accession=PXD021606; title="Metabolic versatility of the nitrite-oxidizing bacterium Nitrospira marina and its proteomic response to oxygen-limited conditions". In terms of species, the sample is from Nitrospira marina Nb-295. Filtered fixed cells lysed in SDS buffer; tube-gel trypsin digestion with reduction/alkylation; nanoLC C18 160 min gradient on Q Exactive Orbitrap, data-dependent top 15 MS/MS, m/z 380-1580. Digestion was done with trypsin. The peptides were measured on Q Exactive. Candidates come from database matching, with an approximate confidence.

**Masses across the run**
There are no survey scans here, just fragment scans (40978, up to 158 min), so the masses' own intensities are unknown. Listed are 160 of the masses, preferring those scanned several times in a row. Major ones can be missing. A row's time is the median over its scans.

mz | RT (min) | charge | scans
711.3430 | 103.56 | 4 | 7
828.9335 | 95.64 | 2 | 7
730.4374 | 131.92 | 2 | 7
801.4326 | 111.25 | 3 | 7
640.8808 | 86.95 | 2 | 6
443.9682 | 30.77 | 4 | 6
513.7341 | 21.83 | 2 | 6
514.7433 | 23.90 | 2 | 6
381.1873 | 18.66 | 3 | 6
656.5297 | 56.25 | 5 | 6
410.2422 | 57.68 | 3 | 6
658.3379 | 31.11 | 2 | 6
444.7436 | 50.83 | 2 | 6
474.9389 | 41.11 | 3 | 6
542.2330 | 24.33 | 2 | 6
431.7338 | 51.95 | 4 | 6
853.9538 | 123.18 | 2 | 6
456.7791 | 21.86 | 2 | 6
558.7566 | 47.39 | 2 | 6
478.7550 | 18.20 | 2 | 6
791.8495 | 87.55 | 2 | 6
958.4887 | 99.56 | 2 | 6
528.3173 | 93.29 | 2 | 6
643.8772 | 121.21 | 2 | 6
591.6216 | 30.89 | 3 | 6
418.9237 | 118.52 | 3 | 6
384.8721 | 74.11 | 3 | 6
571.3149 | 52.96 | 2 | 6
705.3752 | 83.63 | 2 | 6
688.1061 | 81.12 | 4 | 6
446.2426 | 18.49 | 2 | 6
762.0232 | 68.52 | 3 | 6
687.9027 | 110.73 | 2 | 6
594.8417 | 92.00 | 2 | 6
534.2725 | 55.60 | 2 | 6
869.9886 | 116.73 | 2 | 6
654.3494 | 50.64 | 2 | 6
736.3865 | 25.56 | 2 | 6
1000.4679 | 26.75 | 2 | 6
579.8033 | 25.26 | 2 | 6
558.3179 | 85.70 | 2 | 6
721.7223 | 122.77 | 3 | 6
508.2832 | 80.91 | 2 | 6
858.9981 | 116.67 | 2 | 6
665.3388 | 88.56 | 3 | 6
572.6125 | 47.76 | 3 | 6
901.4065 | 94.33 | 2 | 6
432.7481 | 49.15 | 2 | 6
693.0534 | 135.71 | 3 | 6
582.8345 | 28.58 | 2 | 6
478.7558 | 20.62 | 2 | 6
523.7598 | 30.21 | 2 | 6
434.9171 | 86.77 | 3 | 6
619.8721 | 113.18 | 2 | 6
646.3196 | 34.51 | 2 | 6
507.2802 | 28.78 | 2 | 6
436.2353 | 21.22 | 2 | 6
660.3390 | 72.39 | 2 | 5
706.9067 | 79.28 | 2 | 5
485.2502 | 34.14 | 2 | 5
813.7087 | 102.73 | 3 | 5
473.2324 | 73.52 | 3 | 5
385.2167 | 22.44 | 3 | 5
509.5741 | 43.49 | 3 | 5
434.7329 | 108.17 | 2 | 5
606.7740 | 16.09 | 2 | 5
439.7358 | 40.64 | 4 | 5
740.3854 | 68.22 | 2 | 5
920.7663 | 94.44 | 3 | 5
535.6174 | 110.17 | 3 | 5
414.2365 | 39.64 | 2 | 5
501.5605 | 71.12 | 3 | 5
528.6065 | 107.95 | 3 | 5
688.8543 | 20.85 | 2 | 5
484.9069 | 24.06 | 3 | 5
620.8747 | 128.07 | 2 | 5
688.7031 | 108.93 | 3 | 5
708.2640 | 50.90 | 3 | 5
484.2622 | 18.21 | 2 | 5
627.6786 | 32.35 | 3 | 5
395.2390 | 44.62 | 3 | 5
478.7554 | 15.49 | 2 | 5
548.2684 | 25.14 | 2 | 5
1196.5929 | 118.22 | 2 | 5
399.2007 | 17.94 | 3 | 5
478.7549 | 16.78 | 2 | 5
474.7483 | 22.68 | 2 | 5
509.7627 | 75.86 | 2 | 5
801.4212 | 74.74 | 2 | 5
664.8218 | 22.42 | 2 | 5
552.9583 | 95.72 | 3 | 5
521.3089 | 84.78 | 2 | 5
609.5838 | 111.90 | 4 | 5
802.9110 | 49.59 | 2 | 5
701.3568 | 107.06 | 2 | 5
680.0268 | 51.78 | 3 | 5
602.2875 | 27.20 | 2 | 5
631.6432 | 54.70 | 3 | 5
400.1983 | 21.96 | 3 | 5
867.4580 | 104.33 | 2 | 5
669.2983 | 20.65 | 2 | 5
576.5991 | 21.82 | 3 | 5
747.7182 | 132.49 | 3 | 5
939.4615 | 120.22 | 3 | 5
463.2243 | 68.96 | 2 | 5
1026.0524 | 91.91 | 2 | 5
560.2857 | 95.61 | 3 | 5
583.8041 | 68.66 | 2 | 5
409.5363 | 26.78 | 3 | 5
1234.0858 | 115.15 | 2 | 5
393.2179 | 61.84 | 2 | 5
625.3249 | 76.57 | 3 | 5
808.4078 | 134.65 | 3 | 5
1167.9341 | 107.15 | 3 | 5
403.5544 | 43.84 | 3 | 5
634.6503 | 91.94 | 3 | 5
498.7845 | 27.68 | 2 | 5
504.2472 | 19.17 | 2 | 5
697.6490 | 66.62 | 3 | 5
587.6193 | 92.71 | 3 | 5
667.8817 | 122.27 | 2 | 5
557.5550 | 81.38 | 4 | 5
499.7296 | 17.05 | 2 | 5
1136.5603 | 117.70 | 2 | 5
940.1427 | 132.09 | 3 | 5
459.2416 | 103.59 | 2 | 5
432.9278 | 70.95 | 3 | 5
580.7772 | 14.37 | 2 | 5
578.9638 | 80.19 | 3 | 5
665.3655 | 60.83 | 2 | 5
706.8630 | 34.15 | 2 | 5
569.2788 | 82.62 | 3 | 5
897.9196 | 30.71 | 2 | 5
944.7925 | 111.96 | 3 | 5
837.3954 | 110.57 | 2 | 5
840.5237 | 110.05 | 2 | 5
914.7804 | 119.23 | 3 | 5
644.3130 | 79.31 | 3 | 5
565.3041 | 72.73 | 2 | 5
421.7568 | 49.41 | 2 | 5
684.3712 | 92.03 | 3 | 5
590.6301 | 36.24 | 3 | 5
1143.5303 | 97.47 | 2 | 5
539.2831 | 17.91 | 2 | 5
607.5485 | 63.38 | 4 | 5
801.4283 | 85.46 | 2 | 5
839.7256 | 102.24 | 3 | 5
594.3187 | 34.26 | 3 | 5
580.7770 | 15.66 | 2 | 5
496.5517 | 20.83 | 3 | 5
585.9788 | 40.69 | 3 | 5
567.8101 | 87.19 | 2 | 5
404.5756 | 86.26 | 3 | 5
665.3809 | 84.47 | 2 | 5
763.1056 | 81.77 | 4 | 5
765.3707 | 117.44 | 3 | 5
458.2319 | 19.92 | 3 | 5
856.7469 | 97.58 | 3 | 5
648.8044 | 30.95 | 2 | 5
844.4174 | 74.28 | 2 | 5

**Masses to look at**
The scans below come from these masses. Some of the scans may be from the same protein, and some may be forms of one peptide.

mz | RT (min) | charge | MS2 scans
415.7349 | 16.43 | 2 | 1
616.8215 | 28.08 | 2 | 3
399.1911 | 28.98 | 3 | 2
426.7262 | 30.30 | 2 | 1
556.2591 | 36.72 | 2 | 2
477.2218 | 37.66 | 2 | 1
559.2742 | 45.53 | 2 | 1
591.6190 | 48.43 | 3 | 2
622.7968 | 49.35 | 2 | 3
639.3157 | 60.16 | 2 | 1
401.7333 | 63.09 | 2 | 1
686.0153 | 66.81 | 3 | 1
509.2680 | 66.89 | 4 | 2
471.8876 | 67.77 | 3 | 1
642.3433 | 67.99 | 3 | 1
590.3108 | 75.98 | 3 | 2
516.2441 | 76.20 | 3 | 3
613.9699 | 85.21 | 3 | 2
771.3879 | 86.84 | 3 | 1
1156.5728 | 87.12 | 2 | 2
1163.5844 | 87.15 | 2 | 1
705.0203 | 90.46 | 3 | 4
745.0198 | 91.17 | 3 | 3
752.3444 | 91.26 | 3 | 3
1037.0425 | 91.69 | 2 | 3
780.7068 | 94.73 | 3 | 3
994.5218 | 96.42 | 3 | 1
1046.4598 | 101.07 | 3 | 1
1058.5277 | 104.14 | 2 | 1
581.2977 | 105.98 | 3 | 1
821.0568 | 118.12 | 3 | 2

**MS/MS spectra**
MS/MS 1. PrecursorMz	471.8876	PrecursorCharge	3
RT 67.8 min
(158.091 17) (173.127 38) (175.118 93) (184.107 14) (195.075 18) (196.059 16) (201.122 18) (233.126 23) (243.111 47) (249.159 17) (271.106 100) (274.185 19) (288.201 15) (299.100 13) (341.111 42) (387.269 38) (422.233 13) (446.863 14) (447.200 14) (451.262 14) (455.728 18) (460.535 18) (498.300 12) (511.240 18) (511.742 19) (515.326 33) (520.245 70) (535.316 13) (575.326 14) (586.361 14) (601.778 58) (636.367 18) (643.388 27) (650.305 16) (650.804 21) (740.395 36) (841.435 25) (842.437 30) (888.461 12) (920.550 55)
Annotation: 175.12 y1, 274.19 y2, 387.27 y3, 515.33 y4, 586.36 y5, 643.39 y6, 888.46 y8, 520.25 y9²⁺, 601.78 y10²⁺, 650.31 y11²⁺, 158.09 y1-NH3, 498.30 y4-NH3, 511.24 y9-H2O²⁺, 511.74 y9-NH3²⁺, 195.08 b2-NH3, 184.11 a2, 650.80 y11²⁺ M+1
Best hit: NPYENMGAQLVR and a sodium ion in place of a proton (+21.982 Da), position not fixed by the fragments (confidence 90%)

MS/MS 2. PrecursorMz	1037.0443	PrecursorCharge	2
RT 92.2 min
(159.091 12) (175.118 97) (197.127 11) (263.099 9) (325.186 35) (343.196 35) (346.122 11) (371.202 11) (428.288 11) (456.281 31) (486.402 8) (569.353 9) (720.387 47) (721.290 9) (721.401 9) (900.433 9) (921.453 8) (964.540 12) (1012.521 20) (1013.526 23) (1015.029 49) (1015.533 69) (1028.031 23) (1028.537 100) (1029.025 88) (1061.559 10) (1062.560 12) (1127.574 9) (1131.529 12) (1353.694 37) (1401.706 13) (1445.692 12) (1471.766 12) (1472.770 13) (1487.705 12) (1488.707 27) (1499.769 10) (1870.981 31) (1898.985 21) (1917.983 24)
Annotation: 175.12 y1, 1012.52 y9, 1353.69 y12, 343.20 b3, 456.28 b4, 720.39 b6, 1061.56 b9, 1499.77 b14, 1898.99 b17, 371.20 y3-NH3, 1487.71 y13-NH3, 921.45 y16-NH3²⁺, 197.13 b2-H2O, 325.19 b3-H2O, 1870.98 a17, 1028.03 p-H2O²⁺, 1028.54 p-NH3²⁺, 159.09 immonium W, 1013.53 y9 M+1, 1062.56 b9 M+1
Best hit: ITQLIEQVNPGGQVWNVR with a sodium ion in place of a proton (+21.982 Da); the site is not settled (confidence 40%)

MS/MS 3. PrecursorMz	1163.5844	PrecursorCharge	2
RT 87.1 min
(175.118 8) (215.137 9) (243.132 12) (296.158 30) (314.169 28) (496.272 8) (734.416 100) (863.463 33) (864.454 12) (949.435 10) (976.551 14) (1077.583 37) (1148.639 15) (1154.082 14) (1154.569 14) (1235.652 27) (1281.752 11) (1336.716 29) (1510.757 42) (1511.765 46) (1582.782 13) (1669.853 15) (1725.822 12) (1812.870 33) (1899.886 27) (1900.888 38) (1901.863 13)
Annotation: 175.12 y1, 734.42 y6, 863.46 y7, 976.55 y8, 1077.58 y9, 1148.64 y10, 1235.65 y11, 1336.72 y12, 1510.76 y13, 1725.82 y16, 1812.87 y17, 1899.89 y18, 243.13 b2, 314.17 b3, 296.16 b3-H2O, 496.27 b5-H2O, 215.14 a2, 1154.57 p-H2O²⁺, 1511.77 y13 M+1, 1900.89 y18 M+1
Best hit: EIALSSGSAC(+71.04)TSATLEPSYVLR (confidence 75%)

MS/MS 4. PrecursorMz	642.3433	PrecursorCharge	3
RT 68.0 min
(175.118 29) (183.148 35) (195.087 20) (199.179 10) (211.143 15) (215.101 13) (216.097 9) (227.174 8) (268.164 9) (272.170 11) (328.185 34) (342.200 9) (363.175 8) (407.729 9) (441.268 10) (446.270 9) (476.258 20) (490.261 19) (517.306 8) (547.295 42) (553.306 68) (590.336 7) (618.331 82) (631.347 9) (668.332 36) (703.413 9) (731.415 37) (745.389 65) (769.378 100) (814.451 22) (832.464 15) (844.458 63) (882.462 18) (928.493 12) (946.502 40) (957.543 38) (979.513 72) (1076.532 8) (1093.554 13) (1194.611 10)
Annotation: -
Best hit: no peptide assigned

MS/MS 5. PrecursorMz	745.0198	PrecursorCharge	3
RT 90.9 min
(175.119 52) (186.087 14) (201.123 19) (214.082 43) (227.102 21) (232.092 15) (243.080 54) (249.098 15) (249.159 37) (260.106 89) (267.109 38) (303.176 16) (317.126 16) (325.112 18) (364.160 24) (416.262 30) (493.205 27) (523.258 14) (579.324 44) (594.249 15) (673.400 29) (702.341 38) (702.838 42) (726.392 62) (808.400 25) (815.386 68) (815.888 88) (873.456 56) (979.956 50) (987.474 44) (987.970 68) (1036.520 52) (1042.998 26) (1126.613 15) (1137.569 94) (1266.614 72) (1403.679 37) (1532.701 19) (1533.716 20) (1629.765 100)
Annotation: 175.12 y1, 303.18 y2, 416.26 y3, 579.32 y4, 726.39 y5, 873.46 y6, 1036.52 y7, 1137.57 y8, 1266.61 y9, 1403.68 y10, 702.34 y10²⁺, 1532.70 y11, 1629.77 y12, 815.39 y12²⁺, 987.47 y16²⁺, 260.11 b2, 317.13 b3, 1043.00 y17-NH3²⁺, 243.08 b2-NH3, 186.09 int(QG), 201.12 int(SL), 214.08 int(GSS-H2O), 227.10 int(PE), 232.09 int(GSS), 249.10 int(EH-H2O), 267.11 int(EH), 364.16 int(PEH), 493.21 int(PEHE), 594.25 int(PEHET), 702.84 y10²⁺ M+1, 815.89 y12²⁺ M+1, 987.97 y16²⁺ M+1, 1533.72 y11 M+1
Best hit: MQGSSLPEHETYFFYLQR (confidence 99%)

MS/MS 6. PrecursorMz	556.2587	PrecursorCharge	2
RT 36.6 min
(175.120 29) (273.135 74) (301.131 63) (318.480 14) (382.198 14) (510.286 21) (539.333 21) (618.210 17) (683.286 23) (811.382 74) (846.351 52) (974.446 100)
Annotation: 510.29 y4, 811.38 y7, 974.45 y8, 301.13 b2, 683.29 b6-H2O, 273.14 a2
Best hit: HYADDVLEK + a sodium ion in place of a proton (+21.982 Da) (site open) (confidence 40%)

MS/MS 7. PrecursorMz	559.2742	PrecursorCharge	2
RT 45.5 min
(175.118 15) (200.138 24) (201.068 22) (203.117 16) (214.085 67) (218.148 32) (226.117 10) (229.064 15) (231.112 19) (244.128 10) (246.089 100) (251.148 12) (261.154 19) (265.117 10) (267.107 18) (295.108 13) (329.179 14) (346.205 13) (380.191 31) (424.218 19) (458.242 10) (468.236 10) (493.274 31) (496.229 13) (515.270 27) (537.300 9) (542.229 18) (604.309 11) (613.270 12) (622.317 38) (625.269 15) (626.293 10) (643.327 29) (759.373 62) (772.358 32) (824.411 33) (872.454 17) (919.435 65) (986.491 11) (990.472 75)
Annotation: -
Best hit: unidentified

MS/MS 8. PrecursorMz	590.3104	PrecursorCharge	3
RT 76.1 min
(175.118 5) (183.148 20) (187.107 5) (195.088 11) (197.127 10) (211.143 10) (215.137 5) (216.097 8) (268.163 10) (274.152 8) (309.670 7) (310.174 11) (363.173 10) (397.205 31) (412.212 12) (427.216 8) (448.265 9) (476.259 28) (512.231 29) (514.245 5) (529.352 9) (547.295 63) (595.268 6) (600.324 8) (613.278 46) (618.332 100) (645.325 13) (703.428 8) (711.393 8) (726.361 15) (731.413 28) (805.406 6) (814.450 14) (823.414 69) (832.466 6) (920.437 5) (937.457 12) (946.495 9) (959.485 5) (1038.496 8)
Annotation: 175.12 y1, 832.47 y8, 946.50 y9, 547.30 y16³⁺, 613.28 b6, 726.36 b7, 823.41 b8, 937.46 b9, 814.45 y8-H2O, 595.27 b6-H2O, 805.41 b8-H2O, 920.44 b9-NH3, 397.21 int(GEPL), 412.21 int(SLPN), 427.22 int(EPLS)
Best hit: EGEPLSLPNPFATAGLR (confidence 55%)

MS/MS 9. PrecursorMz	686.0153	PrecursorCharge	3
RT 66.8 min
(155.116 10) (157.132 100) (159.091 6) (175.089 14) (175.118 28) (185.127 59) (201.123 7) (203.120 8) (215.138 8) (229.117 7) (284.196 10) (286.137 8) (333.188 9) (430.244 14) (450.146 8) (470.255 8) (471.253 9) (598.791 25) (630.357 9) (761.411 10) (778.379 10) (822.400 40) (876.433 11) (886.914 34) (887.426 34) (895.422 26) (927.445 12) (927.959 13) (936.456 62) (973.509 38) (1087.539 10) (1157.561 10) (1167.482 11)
Annotation: 333.19 y2, 430.24 y3, 822.40 y14²⁺, 886.91 y15²⁺, 936.46 y16²⁺, 185.13 b2, 284.20 b3, 470.26 b5, 927.45 y16-H2O²⁺, 927.96 y16-NH3²⁺, 157.13 a2, 201.12 int(VE-CO), 229.12 int(VE), 286.14 int(VEG), 159.09 immonium W
Best hit: AIVEGVDKTGFTKEEPWK + a sodium ion in place of a proton (+21.982 Da) (site open) (confidence 40%)

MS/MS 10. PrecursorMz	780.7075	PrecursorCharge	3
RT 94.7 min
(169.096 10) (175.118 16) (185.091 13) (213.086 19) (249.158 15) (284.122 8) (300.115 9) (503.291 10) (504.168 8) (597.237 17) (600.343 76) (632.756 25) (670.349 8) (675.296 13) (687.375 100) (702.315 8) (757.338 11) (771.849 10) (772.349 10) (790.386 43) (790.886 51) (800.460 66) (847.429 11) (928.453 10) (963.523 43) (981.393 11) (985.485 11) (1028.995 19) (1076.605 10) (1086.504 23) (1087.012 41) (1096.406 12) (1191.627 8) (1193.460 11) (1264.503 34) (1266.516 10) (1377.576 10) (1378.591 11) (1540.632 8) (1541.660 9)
Annotation: 175.12 y1, 503.29 y4, 600.34 y5, 687.38 y6, 800.46 y7, 963.52 y8, 1076.61 y9, 1191.63 y10, 790.39 y14²⁺, 928.45 y16²⁺, 985.49 y17²⁺, 1029.00 y18²⁺, 1086.50 y19²⁺, 169.10 b2, 284.12 b3, 1264.50 b12, 1377.58 b13, 1540.63 b14, 670.35 y6-NH3, 185.09 int(SP), 213.09 int(PD), 300.12 int(PDS), 504.17 int(PGPD(+21.98)D), 790.89 y14²⁺ M+1, 1087.01 y19²⁺ M+1, 1378.59 b13 M+1
Best hit: APDSNYLPGPDDIYISPSQIR and a sodium ion in place of a proton (+21.982 Da), position not fixed by the fragments (confidence 90%)

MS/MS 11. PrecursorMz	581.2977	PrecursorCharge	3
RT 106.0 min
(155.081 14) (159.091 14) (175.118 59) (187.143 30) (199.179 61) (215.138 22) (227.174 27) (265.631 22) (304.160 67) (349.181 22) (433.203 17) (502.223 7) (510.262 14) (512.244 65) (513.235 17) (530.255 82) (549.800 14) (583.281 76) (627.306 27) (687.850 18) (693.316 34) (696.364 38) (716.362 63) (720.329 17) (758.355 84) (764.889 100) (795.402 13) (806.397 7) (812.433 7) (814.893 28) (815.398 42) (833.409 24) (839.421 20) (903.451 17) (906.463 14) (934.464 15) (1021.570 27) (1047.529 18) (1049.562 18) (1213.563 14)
Annotation: 175.12 y1, 304.16 y2, 433.20 y3, 530.26 y4, 265.63 y4²⁺, 693.32 y5, 806.40 y6, 903.45 y7, 758.36 y12²⁺, 814.89 y13²⁺, 227.17 b2, 839.42 b7, 1049.56 b9, 512.24 y4-H2O, 199.18 a2, 1021.57 a9, 187.14 int(LT-CO), 215.14 int(LT), 815.40 y13²⁺ M+1
Best hit: ILFDNLTPLYPEER and a sodium ion in place of a proton (+21.982 Da), position not fixed by the fragments (confidence 90%)

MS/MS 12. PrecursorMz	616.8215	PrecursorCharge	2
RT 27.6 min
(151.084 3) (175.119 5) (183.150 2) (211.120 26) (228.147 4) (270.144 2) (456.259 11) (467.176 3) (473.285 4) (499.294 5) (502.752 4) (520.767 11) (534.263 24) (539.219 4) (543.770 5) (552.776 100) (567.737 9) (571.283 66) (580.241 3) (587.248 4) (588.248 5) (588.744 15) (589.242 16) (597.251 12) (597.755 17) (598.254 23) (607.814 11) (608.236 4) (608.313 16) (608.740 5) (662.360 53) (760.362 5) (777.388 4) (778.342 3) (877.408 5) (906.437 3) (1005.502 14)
Annotation: -
Best hit: none found

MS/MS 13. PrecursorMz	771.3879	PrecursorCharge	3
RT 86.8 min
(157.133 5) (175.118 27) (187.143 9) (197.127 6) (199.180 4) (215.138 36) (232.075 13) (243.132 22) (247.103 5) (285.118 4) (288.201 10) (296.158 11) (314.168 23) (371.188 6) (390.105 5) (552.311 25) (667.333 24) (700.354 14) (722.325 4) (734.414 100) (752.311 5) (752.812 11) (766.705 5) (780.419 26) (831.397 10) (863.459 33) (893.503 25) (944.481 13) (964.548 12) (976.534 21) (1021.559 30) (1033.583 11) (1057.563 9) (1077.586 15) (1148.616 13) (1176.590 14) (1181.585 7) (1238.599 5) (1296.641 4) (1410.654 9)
Annotation: 175.12 y1, 288.20 y2, 734.41 y6, 863.46 y7, 976.53 y8, 1077.59 y9, 1148.62 y10, 243.13 b2, 314.17 b3, 296.16 b3-H2O, 215.14 a2, 232.08 int(AC(+57.02))
Best hit: EIALSSGSAC(+57.02)TSATLEPSYVLR (confidence 90%)

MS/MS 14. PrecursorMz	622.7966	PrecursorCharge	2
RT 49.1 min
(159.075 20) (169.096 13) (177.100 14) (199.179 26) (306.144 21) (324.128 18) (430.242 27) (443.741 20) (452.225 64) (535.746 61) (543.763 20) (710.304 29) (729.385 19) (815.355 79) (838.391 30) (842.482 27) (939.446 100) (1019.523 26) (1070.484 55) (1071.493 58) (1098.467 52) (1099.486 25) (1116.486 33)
Annotation: 430.24 y3, 710.30 y5, 838.39 y6, 939.45 y7, 543.76 y8²⁺, 159.08 b2, 306.14 b3, 815.36 b7, 1098.47 b9, 1070.48 a9, 1071.49 a9 M+1
Best hit: TGFTKEEPWK with a sodium ion in place of a proton (+21.982 Da); the site is not settled (confidence 90%)

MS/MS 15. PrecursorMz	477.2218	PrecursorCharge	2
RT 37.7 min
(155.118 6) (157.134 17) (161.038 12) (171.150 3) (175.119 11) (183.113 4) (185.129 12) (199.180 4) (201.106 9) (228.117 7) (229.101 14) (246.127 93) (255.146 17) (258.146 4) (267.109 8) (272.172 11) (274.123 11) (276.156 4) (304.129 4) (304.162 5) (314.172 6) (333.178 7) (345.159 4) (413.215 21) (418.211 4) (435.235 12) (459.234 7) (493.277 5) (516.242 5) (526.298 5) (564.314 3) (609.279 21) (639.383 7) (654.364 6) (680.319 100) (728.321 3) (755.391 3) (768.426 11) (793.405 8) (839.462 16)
Annotation: 175.12 y1, 272.17 y2, 435.24 y3, 609.28 y4, 680.32 y5, 793.41 y6, 274.12 b2, 345.16 b3, 255.15 y2-NH3, 418.21 y3-NH3, 246.13 a2, 157.13 int(IA-CO), 185.13 int(IA)
Best hit: C(+57.02)IAC(+71.04)YPR (confidence 90%)

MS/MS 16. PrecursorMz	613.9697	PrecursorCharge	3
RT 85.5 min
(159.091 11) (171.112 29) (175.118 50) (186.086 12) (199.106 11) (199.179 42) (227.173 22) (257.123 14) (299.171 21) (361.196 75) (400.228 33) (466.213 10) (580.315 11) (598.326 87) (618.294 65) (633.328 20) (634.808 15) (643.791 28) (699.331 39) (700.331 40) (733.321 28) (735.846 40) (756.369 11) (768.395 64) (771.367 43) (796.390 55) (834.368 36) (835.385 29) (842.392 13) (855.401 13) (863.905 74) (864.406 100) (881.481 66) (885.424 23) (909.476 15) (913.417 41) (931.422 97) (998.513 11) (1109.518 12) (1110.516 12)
Annotation: -
Best hit: no reliable match

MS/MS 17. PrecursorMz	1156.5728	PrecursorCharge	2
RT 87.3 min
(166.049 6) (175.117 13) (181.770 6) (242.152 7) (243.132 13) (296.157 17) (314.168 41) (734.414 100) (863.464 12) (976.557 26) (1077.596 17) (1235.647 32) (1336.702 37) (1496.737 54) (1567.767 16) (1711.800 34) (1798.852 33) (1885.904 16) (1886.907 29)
The same neutral mass as scan 13, at another charge and at about the same time. The peaks in common include that scan's b2, b3, y1, y6, y7, y8 and y9.
Annotation: 175.12 y1, 734.41 y6, 863.46 y7, 976.56 y8, 1077.60 y9, 1235.65 y11, 1336.70 y12, 1496.74 y13, 1567.77 y14, 1711.80 y16, 1798.85 y17, 1885.90 y18, 243.13 b2, 314.17 b3, 296.16 b3-H2O, 1886.91 y18 M+1
Best hit: EIALSSGSAC(+57.02)TSATLEPSYVLR (confidence 99%)

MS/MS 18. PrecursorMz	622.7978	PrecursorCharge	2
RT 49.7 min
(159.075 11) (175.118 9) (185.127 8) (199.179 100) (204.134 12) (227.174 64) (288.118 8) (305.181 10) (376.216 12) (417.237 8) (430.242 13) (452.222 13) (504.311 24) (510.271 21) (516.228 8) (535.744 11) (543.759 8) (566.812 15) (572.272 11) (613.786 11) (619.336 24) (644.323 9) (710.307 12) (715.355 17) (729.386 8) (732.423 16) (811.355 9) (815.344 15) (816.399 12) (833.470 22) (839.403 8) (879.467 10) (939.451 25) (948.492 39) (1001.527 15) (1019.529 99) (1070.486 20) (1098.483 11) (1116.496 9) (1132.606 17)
Same precursor as scan 14. A modification may sit on another residue here, which would move the fragments between the two sites. Recurring here: scan 14's b2, b7, b9, y3, y5, y7 and y8²⁺.
Annotation: 430.24 y3, 710.31 y5, 939.45 y7, 543.76 y8²⁺, 572.27 y9²⁺, 159.08 b2, 815.34 b7, 1098.48 b9, 1070.49 a9, 613.79 p-H2O²⁺
Best hit: TGFTKEEPWK, carrying a sodium ion in place of a proton (+21.982 Da) at an undetermined site (confidence 90%)

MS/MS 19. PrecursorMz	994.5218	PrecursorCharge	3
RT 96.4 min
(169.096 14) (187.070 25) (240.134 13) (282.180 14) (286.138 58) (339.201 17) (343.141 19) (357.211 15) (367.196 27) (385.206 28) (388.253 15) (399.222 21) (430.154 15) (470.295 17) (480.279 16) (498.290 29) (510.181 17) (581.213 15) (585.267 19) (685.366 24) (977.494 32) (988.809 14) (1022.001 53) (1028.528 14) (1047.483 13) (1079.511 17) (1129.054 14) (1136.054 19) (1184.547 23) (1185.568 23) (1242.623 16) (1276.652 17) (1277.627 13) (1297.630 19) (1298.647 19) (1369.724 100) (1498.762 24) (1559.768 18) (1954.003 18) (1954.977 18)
Annotation: 1242.62 y21²⁺, 399.22 b4, 498.29 b5, 1022.00 b18²⁺, 480.28 b5-H2O, 470.30 a5
Best hit: GVIEVIAFPDLYRDHADMIVPEQVVR (confidence 50%)

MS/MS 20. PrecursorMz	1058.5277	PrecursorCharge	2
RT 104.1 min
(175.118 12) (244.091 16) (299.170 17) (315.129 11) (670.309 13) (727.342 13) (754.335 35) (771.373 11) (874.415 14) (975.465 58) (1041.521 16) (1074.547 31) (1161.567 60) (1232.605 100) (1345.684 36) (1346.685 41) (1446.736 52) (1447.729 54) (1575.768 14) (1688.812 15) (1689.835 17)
Annotation: 175.12 y1, 727.34 y5, 874.42 y6, 975.47 y7, 1074.55 y8, 1161.57 y9, 1232.61 y10, 1345.68 y11, 1446.74 y12, 1688.81 y14, 299.17 b3, 670.31 b6, 771.37 b7, 754.34 b7-NH3, 244.09 int(NE), 315.13 int(ANE), 1346.69 y11 M+1, 1447.73 y12 M+1
Best hit: IANENQTLASVTFQNYFR (confidence 99%)

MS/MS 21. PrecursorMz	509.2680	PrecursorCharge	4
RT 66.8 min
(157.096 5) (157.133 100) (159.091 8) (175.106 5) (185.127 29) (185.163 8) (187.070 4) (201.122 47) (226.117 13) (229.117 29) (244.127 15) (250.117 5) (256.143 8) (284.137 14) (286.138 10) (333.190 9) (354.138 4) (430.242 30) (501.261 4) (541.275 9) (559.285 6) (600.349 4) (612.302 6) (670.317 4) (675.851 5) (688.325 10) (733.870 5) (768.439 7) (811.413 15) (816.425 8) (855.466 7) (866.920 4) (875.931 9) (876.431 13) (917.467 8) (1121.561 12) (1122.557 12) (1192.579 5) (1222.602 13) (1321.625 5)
Annotation: 333.19 y2, 430.24 y3, 559.29 y4, 688.33 y5, 816.43 y6, 917.47 y7, 1121.56 y9, 1222.60 y10, 675.85 y11²⁺, 811.41 y14²⁺, 541.28 y14³⁺, 875.93 y15²⁺, 185.13 b2, 670.32 y5-H2O, 866.92 y15-H2O²⁺, 157.13 a2, 157.10 int(GV), 187.07 int(EG), 201.12 int(VE-CO), 229.12 int(VE), 244.13 int(DK), 256.14 int(PW-CO), 284.14 int(PW), 286.14 int(VEG), 159.09 immonium W, 876.43 y15²⁺ M+1, 1122.56 y9 M+1
Best hit: AIVEGVDKTGFTKEEPWK (confidence 99%)

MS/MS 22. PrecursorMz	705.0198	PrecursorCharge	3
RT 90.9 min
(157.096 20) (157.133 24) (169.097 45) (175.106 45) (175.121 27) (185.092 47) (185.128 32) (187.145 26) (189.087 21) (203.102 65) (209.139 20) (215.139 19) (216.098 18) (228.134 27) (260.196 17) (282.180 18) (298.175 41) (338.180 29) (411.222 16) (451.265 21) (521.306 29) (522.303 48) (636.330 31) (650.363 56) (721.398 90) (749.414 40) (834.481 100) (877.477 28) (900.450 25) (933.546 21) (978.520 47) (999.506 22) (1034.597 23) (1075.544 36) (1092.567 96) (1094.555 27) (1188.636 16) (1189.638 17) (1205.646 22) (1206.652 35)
Annotation: 175.12 y1, 338.18 y2, 451.27 y3, 522.30 y4, 650.36 y5, 721.40 y6, 834.48 y7, 933.55 y8, 1034.60 y9, 189.09 b2
Best hit: TSDTAGDGTTTATVLAQAIYR (confidence 99%)

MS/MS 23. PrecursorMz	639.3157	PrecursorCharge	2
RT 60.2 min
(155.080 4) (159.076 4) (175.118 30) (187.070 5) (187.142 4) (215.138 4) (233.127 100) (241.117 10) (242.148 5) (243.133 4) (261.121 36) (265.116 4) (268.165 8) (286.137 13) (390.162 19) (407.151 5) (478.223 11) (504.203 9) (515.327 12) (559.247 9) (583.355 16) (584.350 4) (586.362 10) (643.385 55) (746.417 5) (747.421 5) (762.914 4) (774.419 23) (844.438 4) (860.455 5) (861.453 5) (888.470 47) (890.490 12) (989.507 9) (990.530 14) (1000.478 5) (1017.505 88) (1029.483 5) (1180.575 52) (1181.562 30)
Relative to scan 1, this peptide measures about 136.02 Da lighter. Shared peaks include that scan's y1, y4, y5, y6 and y8.
Annotation: 175.12 y1, 515.33 y4, 586.36 y5, 643.39 y6, 774.42 y7, 888.47 y8, 1017.51 y9, 1180.58 y10, 261.12 b2, 390.16 b3, 504.20 b4, 1000.48 y9-NH3, 233.13 a2, 242.15 int(QL), 407.15 int(YEN)
Best hit: PYENMGAQLVR (confidence 99%)

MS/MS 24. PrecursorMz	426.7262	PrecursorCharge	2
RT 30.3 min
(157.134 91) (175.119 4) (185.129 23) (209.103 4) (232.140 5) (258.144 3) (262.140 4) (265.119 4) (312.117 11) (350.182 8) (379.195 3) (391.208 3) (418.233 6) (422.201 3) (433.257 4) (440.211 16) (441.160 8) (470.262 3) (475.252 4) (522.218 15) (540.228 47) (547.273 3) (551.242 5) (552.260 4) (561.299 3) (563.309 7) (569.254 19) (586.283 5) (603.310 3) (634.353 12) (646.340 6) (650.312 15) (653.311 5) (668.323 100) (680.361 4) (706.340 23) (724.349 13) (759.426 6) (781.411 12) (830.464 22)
Annotation: 262.14 y2, 418.23 y4, 569.25 y5, 668.32 y6, 781.41 y7, 391.21 y7²⁺, 185.13 b2, 706.34 b7, 551.24 y5-H2O, 650.31 y6-H2O, 157.13 a2
Best hit: AIVEGVDK and a sodium ion in place of a proton (+21.982 Da), position not fixed by the fragments (confidence 90%)

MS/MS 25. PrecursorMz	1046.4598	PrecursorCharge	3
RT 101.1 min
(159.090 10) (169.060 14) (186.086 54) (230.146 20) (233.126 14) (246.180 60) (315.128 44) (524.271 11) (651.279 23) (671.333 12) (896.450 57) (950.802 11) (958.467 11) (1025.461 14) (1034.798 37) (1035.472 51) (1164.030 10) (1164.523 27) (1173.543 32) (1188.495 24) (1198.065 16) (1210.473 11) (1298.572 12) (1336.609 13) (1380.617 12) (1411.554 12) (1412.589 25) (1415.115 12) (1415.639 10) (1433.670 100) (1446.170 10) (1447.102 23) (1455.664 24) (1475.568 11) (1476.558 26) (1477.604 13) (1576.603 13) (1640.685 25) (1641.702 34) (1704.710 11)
Annotation: 246.18 y2, 524.27 y4, 671.33 y5, 896.45 y7, 1173.54 y10, 1336.61 y11, 1433.67 y12, 1164.03 y19²⁺, 186.09 b2, 315.13 b3, 1475.57 b11, 1576.60 b12, 1704.71 b13, 1415.64 y12-H2O, 169.06 b2-NH3, 1411.55 b11-CH4SO, 1298.57 b21-H2O²⁺, 230.15 int(TK), 159.09 immonium W, 1164.52 y19²⁺ M+1
Best hit: GQEYM(+15.99)WWNNVETKPYGGYPQFYDVK + a sodium ion in place of a proton (+21.982 Da) (site open) (confidence 80%); alternatively GQEYMW(+15.99)WNNVETKPYGGYPQFYDVK and a sodium ion in place of a proton (+21.982 Da), position not fixed by the fragments (confidence 10%)
The doubt is over which residue is modified.

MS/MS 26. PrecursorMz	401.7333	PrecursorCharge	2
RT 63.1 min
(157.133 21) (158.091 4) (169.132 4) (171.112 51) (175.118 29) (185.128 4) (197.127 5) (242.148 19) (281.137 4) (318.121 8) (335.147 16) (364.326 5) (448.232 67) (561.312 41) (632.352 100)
Annotation: 175.12 y1, 335.15 y2, 448.23 y3, 561.31 y4, 632.35 y5, 171.11 b2, 242.15 b3, 158.09 y1-NH3, 318.12 y2-NH3, 157.13 int(LA-CO), 185.13 int(LA)
Best hit: GLAILC(+57.02)R (confidence 99%)

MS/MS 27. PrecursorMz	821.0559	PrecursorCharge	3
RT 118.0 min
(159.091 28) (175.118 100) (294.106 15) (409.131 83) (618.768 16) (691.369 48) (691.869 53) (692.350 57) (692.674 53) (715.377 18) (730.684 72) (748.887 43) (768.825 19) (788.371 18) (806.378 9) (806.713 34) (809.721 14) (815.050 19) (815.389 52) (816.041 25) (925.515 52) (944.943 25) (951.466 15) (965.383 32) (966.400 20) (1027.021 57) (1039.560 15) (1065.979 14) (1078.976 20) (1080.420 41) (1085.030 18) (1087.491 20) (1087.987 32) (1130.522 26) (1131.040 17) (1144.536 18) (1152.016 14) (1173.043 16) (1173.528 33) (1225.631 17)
Annotation: 175.12 y1, 715.38 y5, 925.52 y7, 1039.56 y8, 1225.63 y9, 691.37 y10²⁺, 748.89 y11²⁺, 1027.02 y16²⁺, 294.11 b3, 409.13 b4, 965.38 b9, 1080.42 b10, 618.77 b11²⁺, 768.83 b13²⁺, 1087.49 b18²⁺, 1144.54 y18-NH3²⁺, 1173.04 y19-NH3²⁺, 1078.98 b18-NH3²⁺, 815.05 p-H2O³⁺, 815.39 p-NH3³⁺, 159.09 immonium W, 691.87 y10²⁺ M+1, 1087.99 b18²⁺ M+1
Best hit: VGDDGLWAEDRWNPLYYTIR, carrying a sodium ion in place of a proton (+21.982 Da) at an undetermined site (confidence 90%)

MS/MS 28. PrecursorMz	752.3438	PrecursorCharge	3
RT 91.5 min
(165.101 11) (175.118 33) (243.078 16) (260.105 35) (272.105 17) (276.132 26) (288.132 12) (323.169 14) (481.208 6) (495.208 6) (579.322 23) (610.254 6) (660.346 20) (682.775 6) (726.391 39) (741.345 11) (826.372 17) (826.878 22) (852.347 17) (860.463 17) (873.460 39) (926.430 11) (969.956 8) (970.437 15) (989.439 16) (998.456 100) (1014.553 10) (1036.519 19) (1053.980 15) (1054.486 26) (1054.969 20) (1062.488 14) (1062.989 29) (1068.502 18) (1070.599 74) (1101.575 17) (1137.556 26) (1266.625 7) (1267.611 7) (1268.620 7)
Relative to scan 5, the neutral mass is about 21.97 Da heavier. Shared peaks include scan 5's b2, y1, y4, y5, y6, y7, y8 and y9. Shifted by that mass, divided by the ion's charge: that scan's y12²⁺ to 826.37, y16²⁺ to 998.46.
Annotation: 175.12 y1, 579.32 y4, 726.39 y5, 873.46 y6, 1036.52 y7, 1137.56 y8, 1266.63 y9, 826.37 y12²⁺, 926.43 y14²⁺, 969.96 y15²⁺, 998.46 y16²⁺, 1062.49 y17²⁺, 260.11 b2, 852.35 b8, 495.21 b9²⁺, 610.25 b11²⁺, 1053.98 y17-NH3²⁺, 243.08 b2-NH3, 682.78 b12-H2O²⁺, 826.88 y12²⁺ M+1, 1054.49 y17-NH3²⁺ M+1, 1062.99 y17²⁺ M+1
Best hit: MQGSSLPEHETYFFYLQR and a sodium ion in place of a proton (+21.982 Da), position not fixed by the fragments (confidence 90%)

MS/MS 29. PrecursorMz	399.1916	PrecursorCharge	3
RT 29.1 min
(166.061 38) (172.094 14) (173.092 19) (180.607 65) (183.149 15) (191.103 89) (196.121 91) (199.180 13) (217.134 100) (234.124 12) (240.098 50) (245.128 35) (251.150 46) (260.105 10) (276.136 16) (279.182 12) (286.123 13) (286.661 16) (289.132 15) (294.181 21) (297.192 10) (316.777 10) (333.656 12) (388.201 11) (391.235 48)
Annotation: 294.18 y2, 391.24 y3, 196.12 y3²⁺, 276.14 y4²⁺, 289.13 b2, 388.20 b3
Best hit: KC(+57.02)VEQC(+57.02)PFK (confidence 95%)

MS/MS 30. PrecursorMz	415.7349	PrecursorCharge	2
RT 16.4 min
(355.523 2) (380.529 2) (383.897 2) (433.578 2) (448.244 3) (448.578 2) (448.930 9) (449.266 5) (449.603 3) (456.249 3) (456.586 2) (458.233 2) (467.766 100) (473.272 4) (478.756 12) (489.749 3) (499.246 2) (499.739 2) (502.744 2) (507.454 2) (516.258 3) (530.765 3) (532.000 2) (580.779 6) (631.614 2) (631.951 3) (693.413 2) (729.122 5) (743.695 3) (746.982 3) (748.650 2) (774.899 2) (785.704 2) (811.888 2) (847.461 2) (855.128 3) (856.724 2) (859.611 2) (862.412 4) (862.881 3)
Annotation: -
Best hit: no reliable match

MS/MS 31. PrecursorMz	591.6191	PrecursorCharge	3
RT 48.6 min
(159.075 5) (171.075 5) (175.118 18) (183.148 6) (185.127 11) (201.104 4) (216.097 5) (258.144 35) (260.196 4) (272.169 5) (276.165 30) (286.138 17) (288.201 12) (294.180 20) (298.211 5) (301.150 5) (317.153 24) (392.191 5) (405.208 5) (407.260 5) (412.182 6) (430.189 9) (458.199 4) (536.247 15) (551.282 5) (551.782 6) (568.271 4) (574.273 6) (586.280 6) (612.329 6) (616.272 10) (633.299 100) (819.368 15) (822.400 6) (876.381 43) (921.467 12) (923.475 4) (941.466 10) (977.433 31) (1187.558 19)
Annotation: 175.12 y1, 276.17 y2, 405.21 y3, 536.25 y4, 633.30 y5, 317.15 y5²⁺, 819.37 y7, 876.38 y8, 977.43 y9, 1187.56 y11, 286.14 b2, 586.28 b5, 616.27 y5-NH3, 568.27 b5-H2O, 258.14 a2, 159.08 int(TG), 216.10 int(TGG), 301.15 int(GKD)
Best hit: VE(+57.02)GKDPLTGGEPMETR (confidence 55%); alternatively VEGK(+57.02)DPLTGGEPMETR (confidence 10%); alternatively (+57.02)-VEGKDPLTGGEPMETR (confidence 5%)
The doubt is over which residue is modified.

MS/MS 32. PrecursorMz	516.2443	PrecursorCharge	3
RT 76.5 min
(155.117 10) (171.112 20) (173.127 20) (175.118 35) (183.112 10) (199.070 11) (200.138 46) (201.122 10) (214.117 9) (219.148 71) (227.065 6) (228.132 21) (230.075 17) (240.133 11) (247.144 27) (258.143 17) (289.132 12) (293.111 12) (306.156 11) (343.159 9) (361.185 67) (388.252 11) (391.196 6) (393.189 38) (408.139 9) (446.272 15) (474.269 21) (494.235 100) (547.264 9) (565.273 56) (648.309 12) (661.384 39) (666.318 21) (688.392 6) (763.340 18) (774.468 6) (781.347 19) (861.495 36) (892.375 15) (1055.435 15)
Annotation: 175.12 y1, 306.16 y2, 393.19 y3, 494.24 y4, 565.27 y5, 666.32 y6, 781.35 y7, 247.14 b2, 361.19 b3, 474.27 b4, 289.13 y2-NH3, 547.26 y5-H2O, 648.31 y6-H2O, 763.34 y7-H2O, 892.38 y8-H2O, 1055.44 y9-H2O, 219.15 a2, 446.27 a4, 200.14 int(NI-CO), 214.12 int(VN), 228.13 int(NI), 293.11 int(YE), 391.20 int(NIY), 408.14 int(YED)
Best hit: FVNIYEDTATSMR (confidence 99%)

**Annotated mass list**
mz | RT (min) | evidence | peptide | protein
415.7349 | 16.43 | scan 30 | unlabelled | -
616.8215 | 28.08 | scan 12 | unlabelled | -
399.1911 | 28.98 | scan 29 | KC(+57.02)VEQC(+57.02)PFK | a variant or close relative of nxrB
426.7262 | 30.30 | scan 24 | AIVEGVDK with a sodium ion in place of a proton (+21.982 Da); the site is not settled | nxrB
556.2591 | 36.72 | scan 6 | HYADDVLEK + a sodium ion in place of a proton (+21.982 Da) (site open) (only a guess) | pycB, if the peptide is right
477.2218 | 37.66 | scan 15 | C(+57.02)IAC(+71.04)YPR | nxrB
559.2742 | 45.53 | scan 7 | unlabelled | -
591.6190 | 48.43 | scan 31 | VE(+57.02)GKDPLTGGEPMETR (uncertain) | nxrB, if the peptide is right
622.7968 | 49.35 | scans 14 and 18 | TGFTKEEPWK with a sodium ion in place of a proton (+21.982 Da) (unlocalised) | nxrB
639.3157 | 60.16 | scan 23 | PYENMGAQLVR | groEL
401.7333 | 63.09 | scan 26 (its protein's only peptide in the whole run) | GLAILC(+57.02)R | O-methyltransferase, family 2:Generic methyltransferase (A0A0K2G9Y2) (rests on one peptide)
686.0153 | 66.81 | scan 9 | AIVEGVDKTGFTKEEPWK and a sodium ion in place of a proton (+21.982 Da), position not fixed by the fragments (only a guess) | nxrB, if the peptide is right
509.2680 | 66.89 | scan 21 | AIVEGVDKTGFTKEEPWK | nxrB
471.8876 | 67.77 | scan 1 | NPYENMGAQLVR with a sodium ion in place of a proton (+21.982 Da) (unlocalised) | groEL
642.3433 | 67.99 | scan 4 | unlabelled | -
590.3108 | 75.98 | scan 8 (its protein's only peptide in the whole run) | EGEPLSLPNPFATAGLR (uncertain) | tadC, if the peptide is right (rests on one peptide)
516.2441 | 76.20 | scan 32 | FVNIYEDTATSMR | nxrB
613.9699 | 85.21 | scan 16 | unlabelled | -
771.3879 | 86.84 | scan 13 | EIALSSGSAC(+57.02)TSATLEPSYVLR | iscS
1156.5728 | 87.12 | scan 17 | EIALSSGSAC(+57.02)TSATLEPSYVLR | iscS
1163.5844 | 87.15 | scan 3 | EIALSSGSAC(+71.04)TSATLEPSYVLR (uncertain) | iscS, if the peptide is right
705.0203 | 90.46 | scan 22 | TSDTAGDGTTTATVLAQAIYR | groEL
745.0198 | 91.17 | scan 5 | MQGSSLPEHETYFFYLQR | nxrB
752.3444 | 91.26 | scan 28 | MQGSSLPEHETYFFYLQR, carrying a sodium ion in place of a proton (+21.982 Da) at an undetermined site | nxrB
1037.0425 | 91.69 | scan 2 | ITQLIEQVNPGGQVWNVR with a sodium ion in place of a proton (+21.982 Da) (unlocalised) (only a guess) | nxrB, if the peptide is right
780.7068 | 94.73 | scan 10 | APDSNYLPGPDDIYISPSQIR with a sodium ion in place of a proton (+21.982 Da); the site is not settled | rho
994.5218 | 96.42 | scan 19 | GVIEVIAFPDLYRDHADMIVPEQVVR (uncertain) | dnaE, if the peptide is right
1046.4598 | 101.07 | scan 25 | GQEYM(+15.99)WWNNVETKPYGGYPQFYDVK, carrying a sodium ion in place of a proton (+21.982 Da) at an undetermined site (site uncertain) | nxrB
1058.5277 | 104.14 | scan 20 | IANENQTLASVTFQNYFR | secA
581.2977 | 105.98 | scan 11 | ILFDNLTPLYPEER + a sodium ion in place of a proton (+21.982 Da) (site open) | rho
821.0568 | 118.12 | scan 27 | VGDDGLWAEDRWNPLYYTIR + a sodium ion in place of a proton (+21.982 Da) (site open) | a variant or close relative of nxrB

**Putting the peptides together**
- Scans 1, 22 and 23: 3 peptides of Chaperonin GroEL (groEL, A0A0K2G9S5, Nitrospira moscoviensis). These scans cover residues 63-74 and 80-100 of its 545 residues.
- Scans 5, 14, 15, 18, 21, 24, 25, 27, 28, 29 and 32: 9 peptides of Nitrite oxidoreductase beta subunit (nxrB, U6BKS5, Nitrospira marina) or of its close relatives. Scans 2, 9 and 31 may belong here too.
- Scans 10 and 11: 2 peptides of Transcription termination factor Rho (rho, A0A0K2G8R5, Nitrospira moscoviensis). These scans cover residues 75-95 and 139-152 of its 423 residues.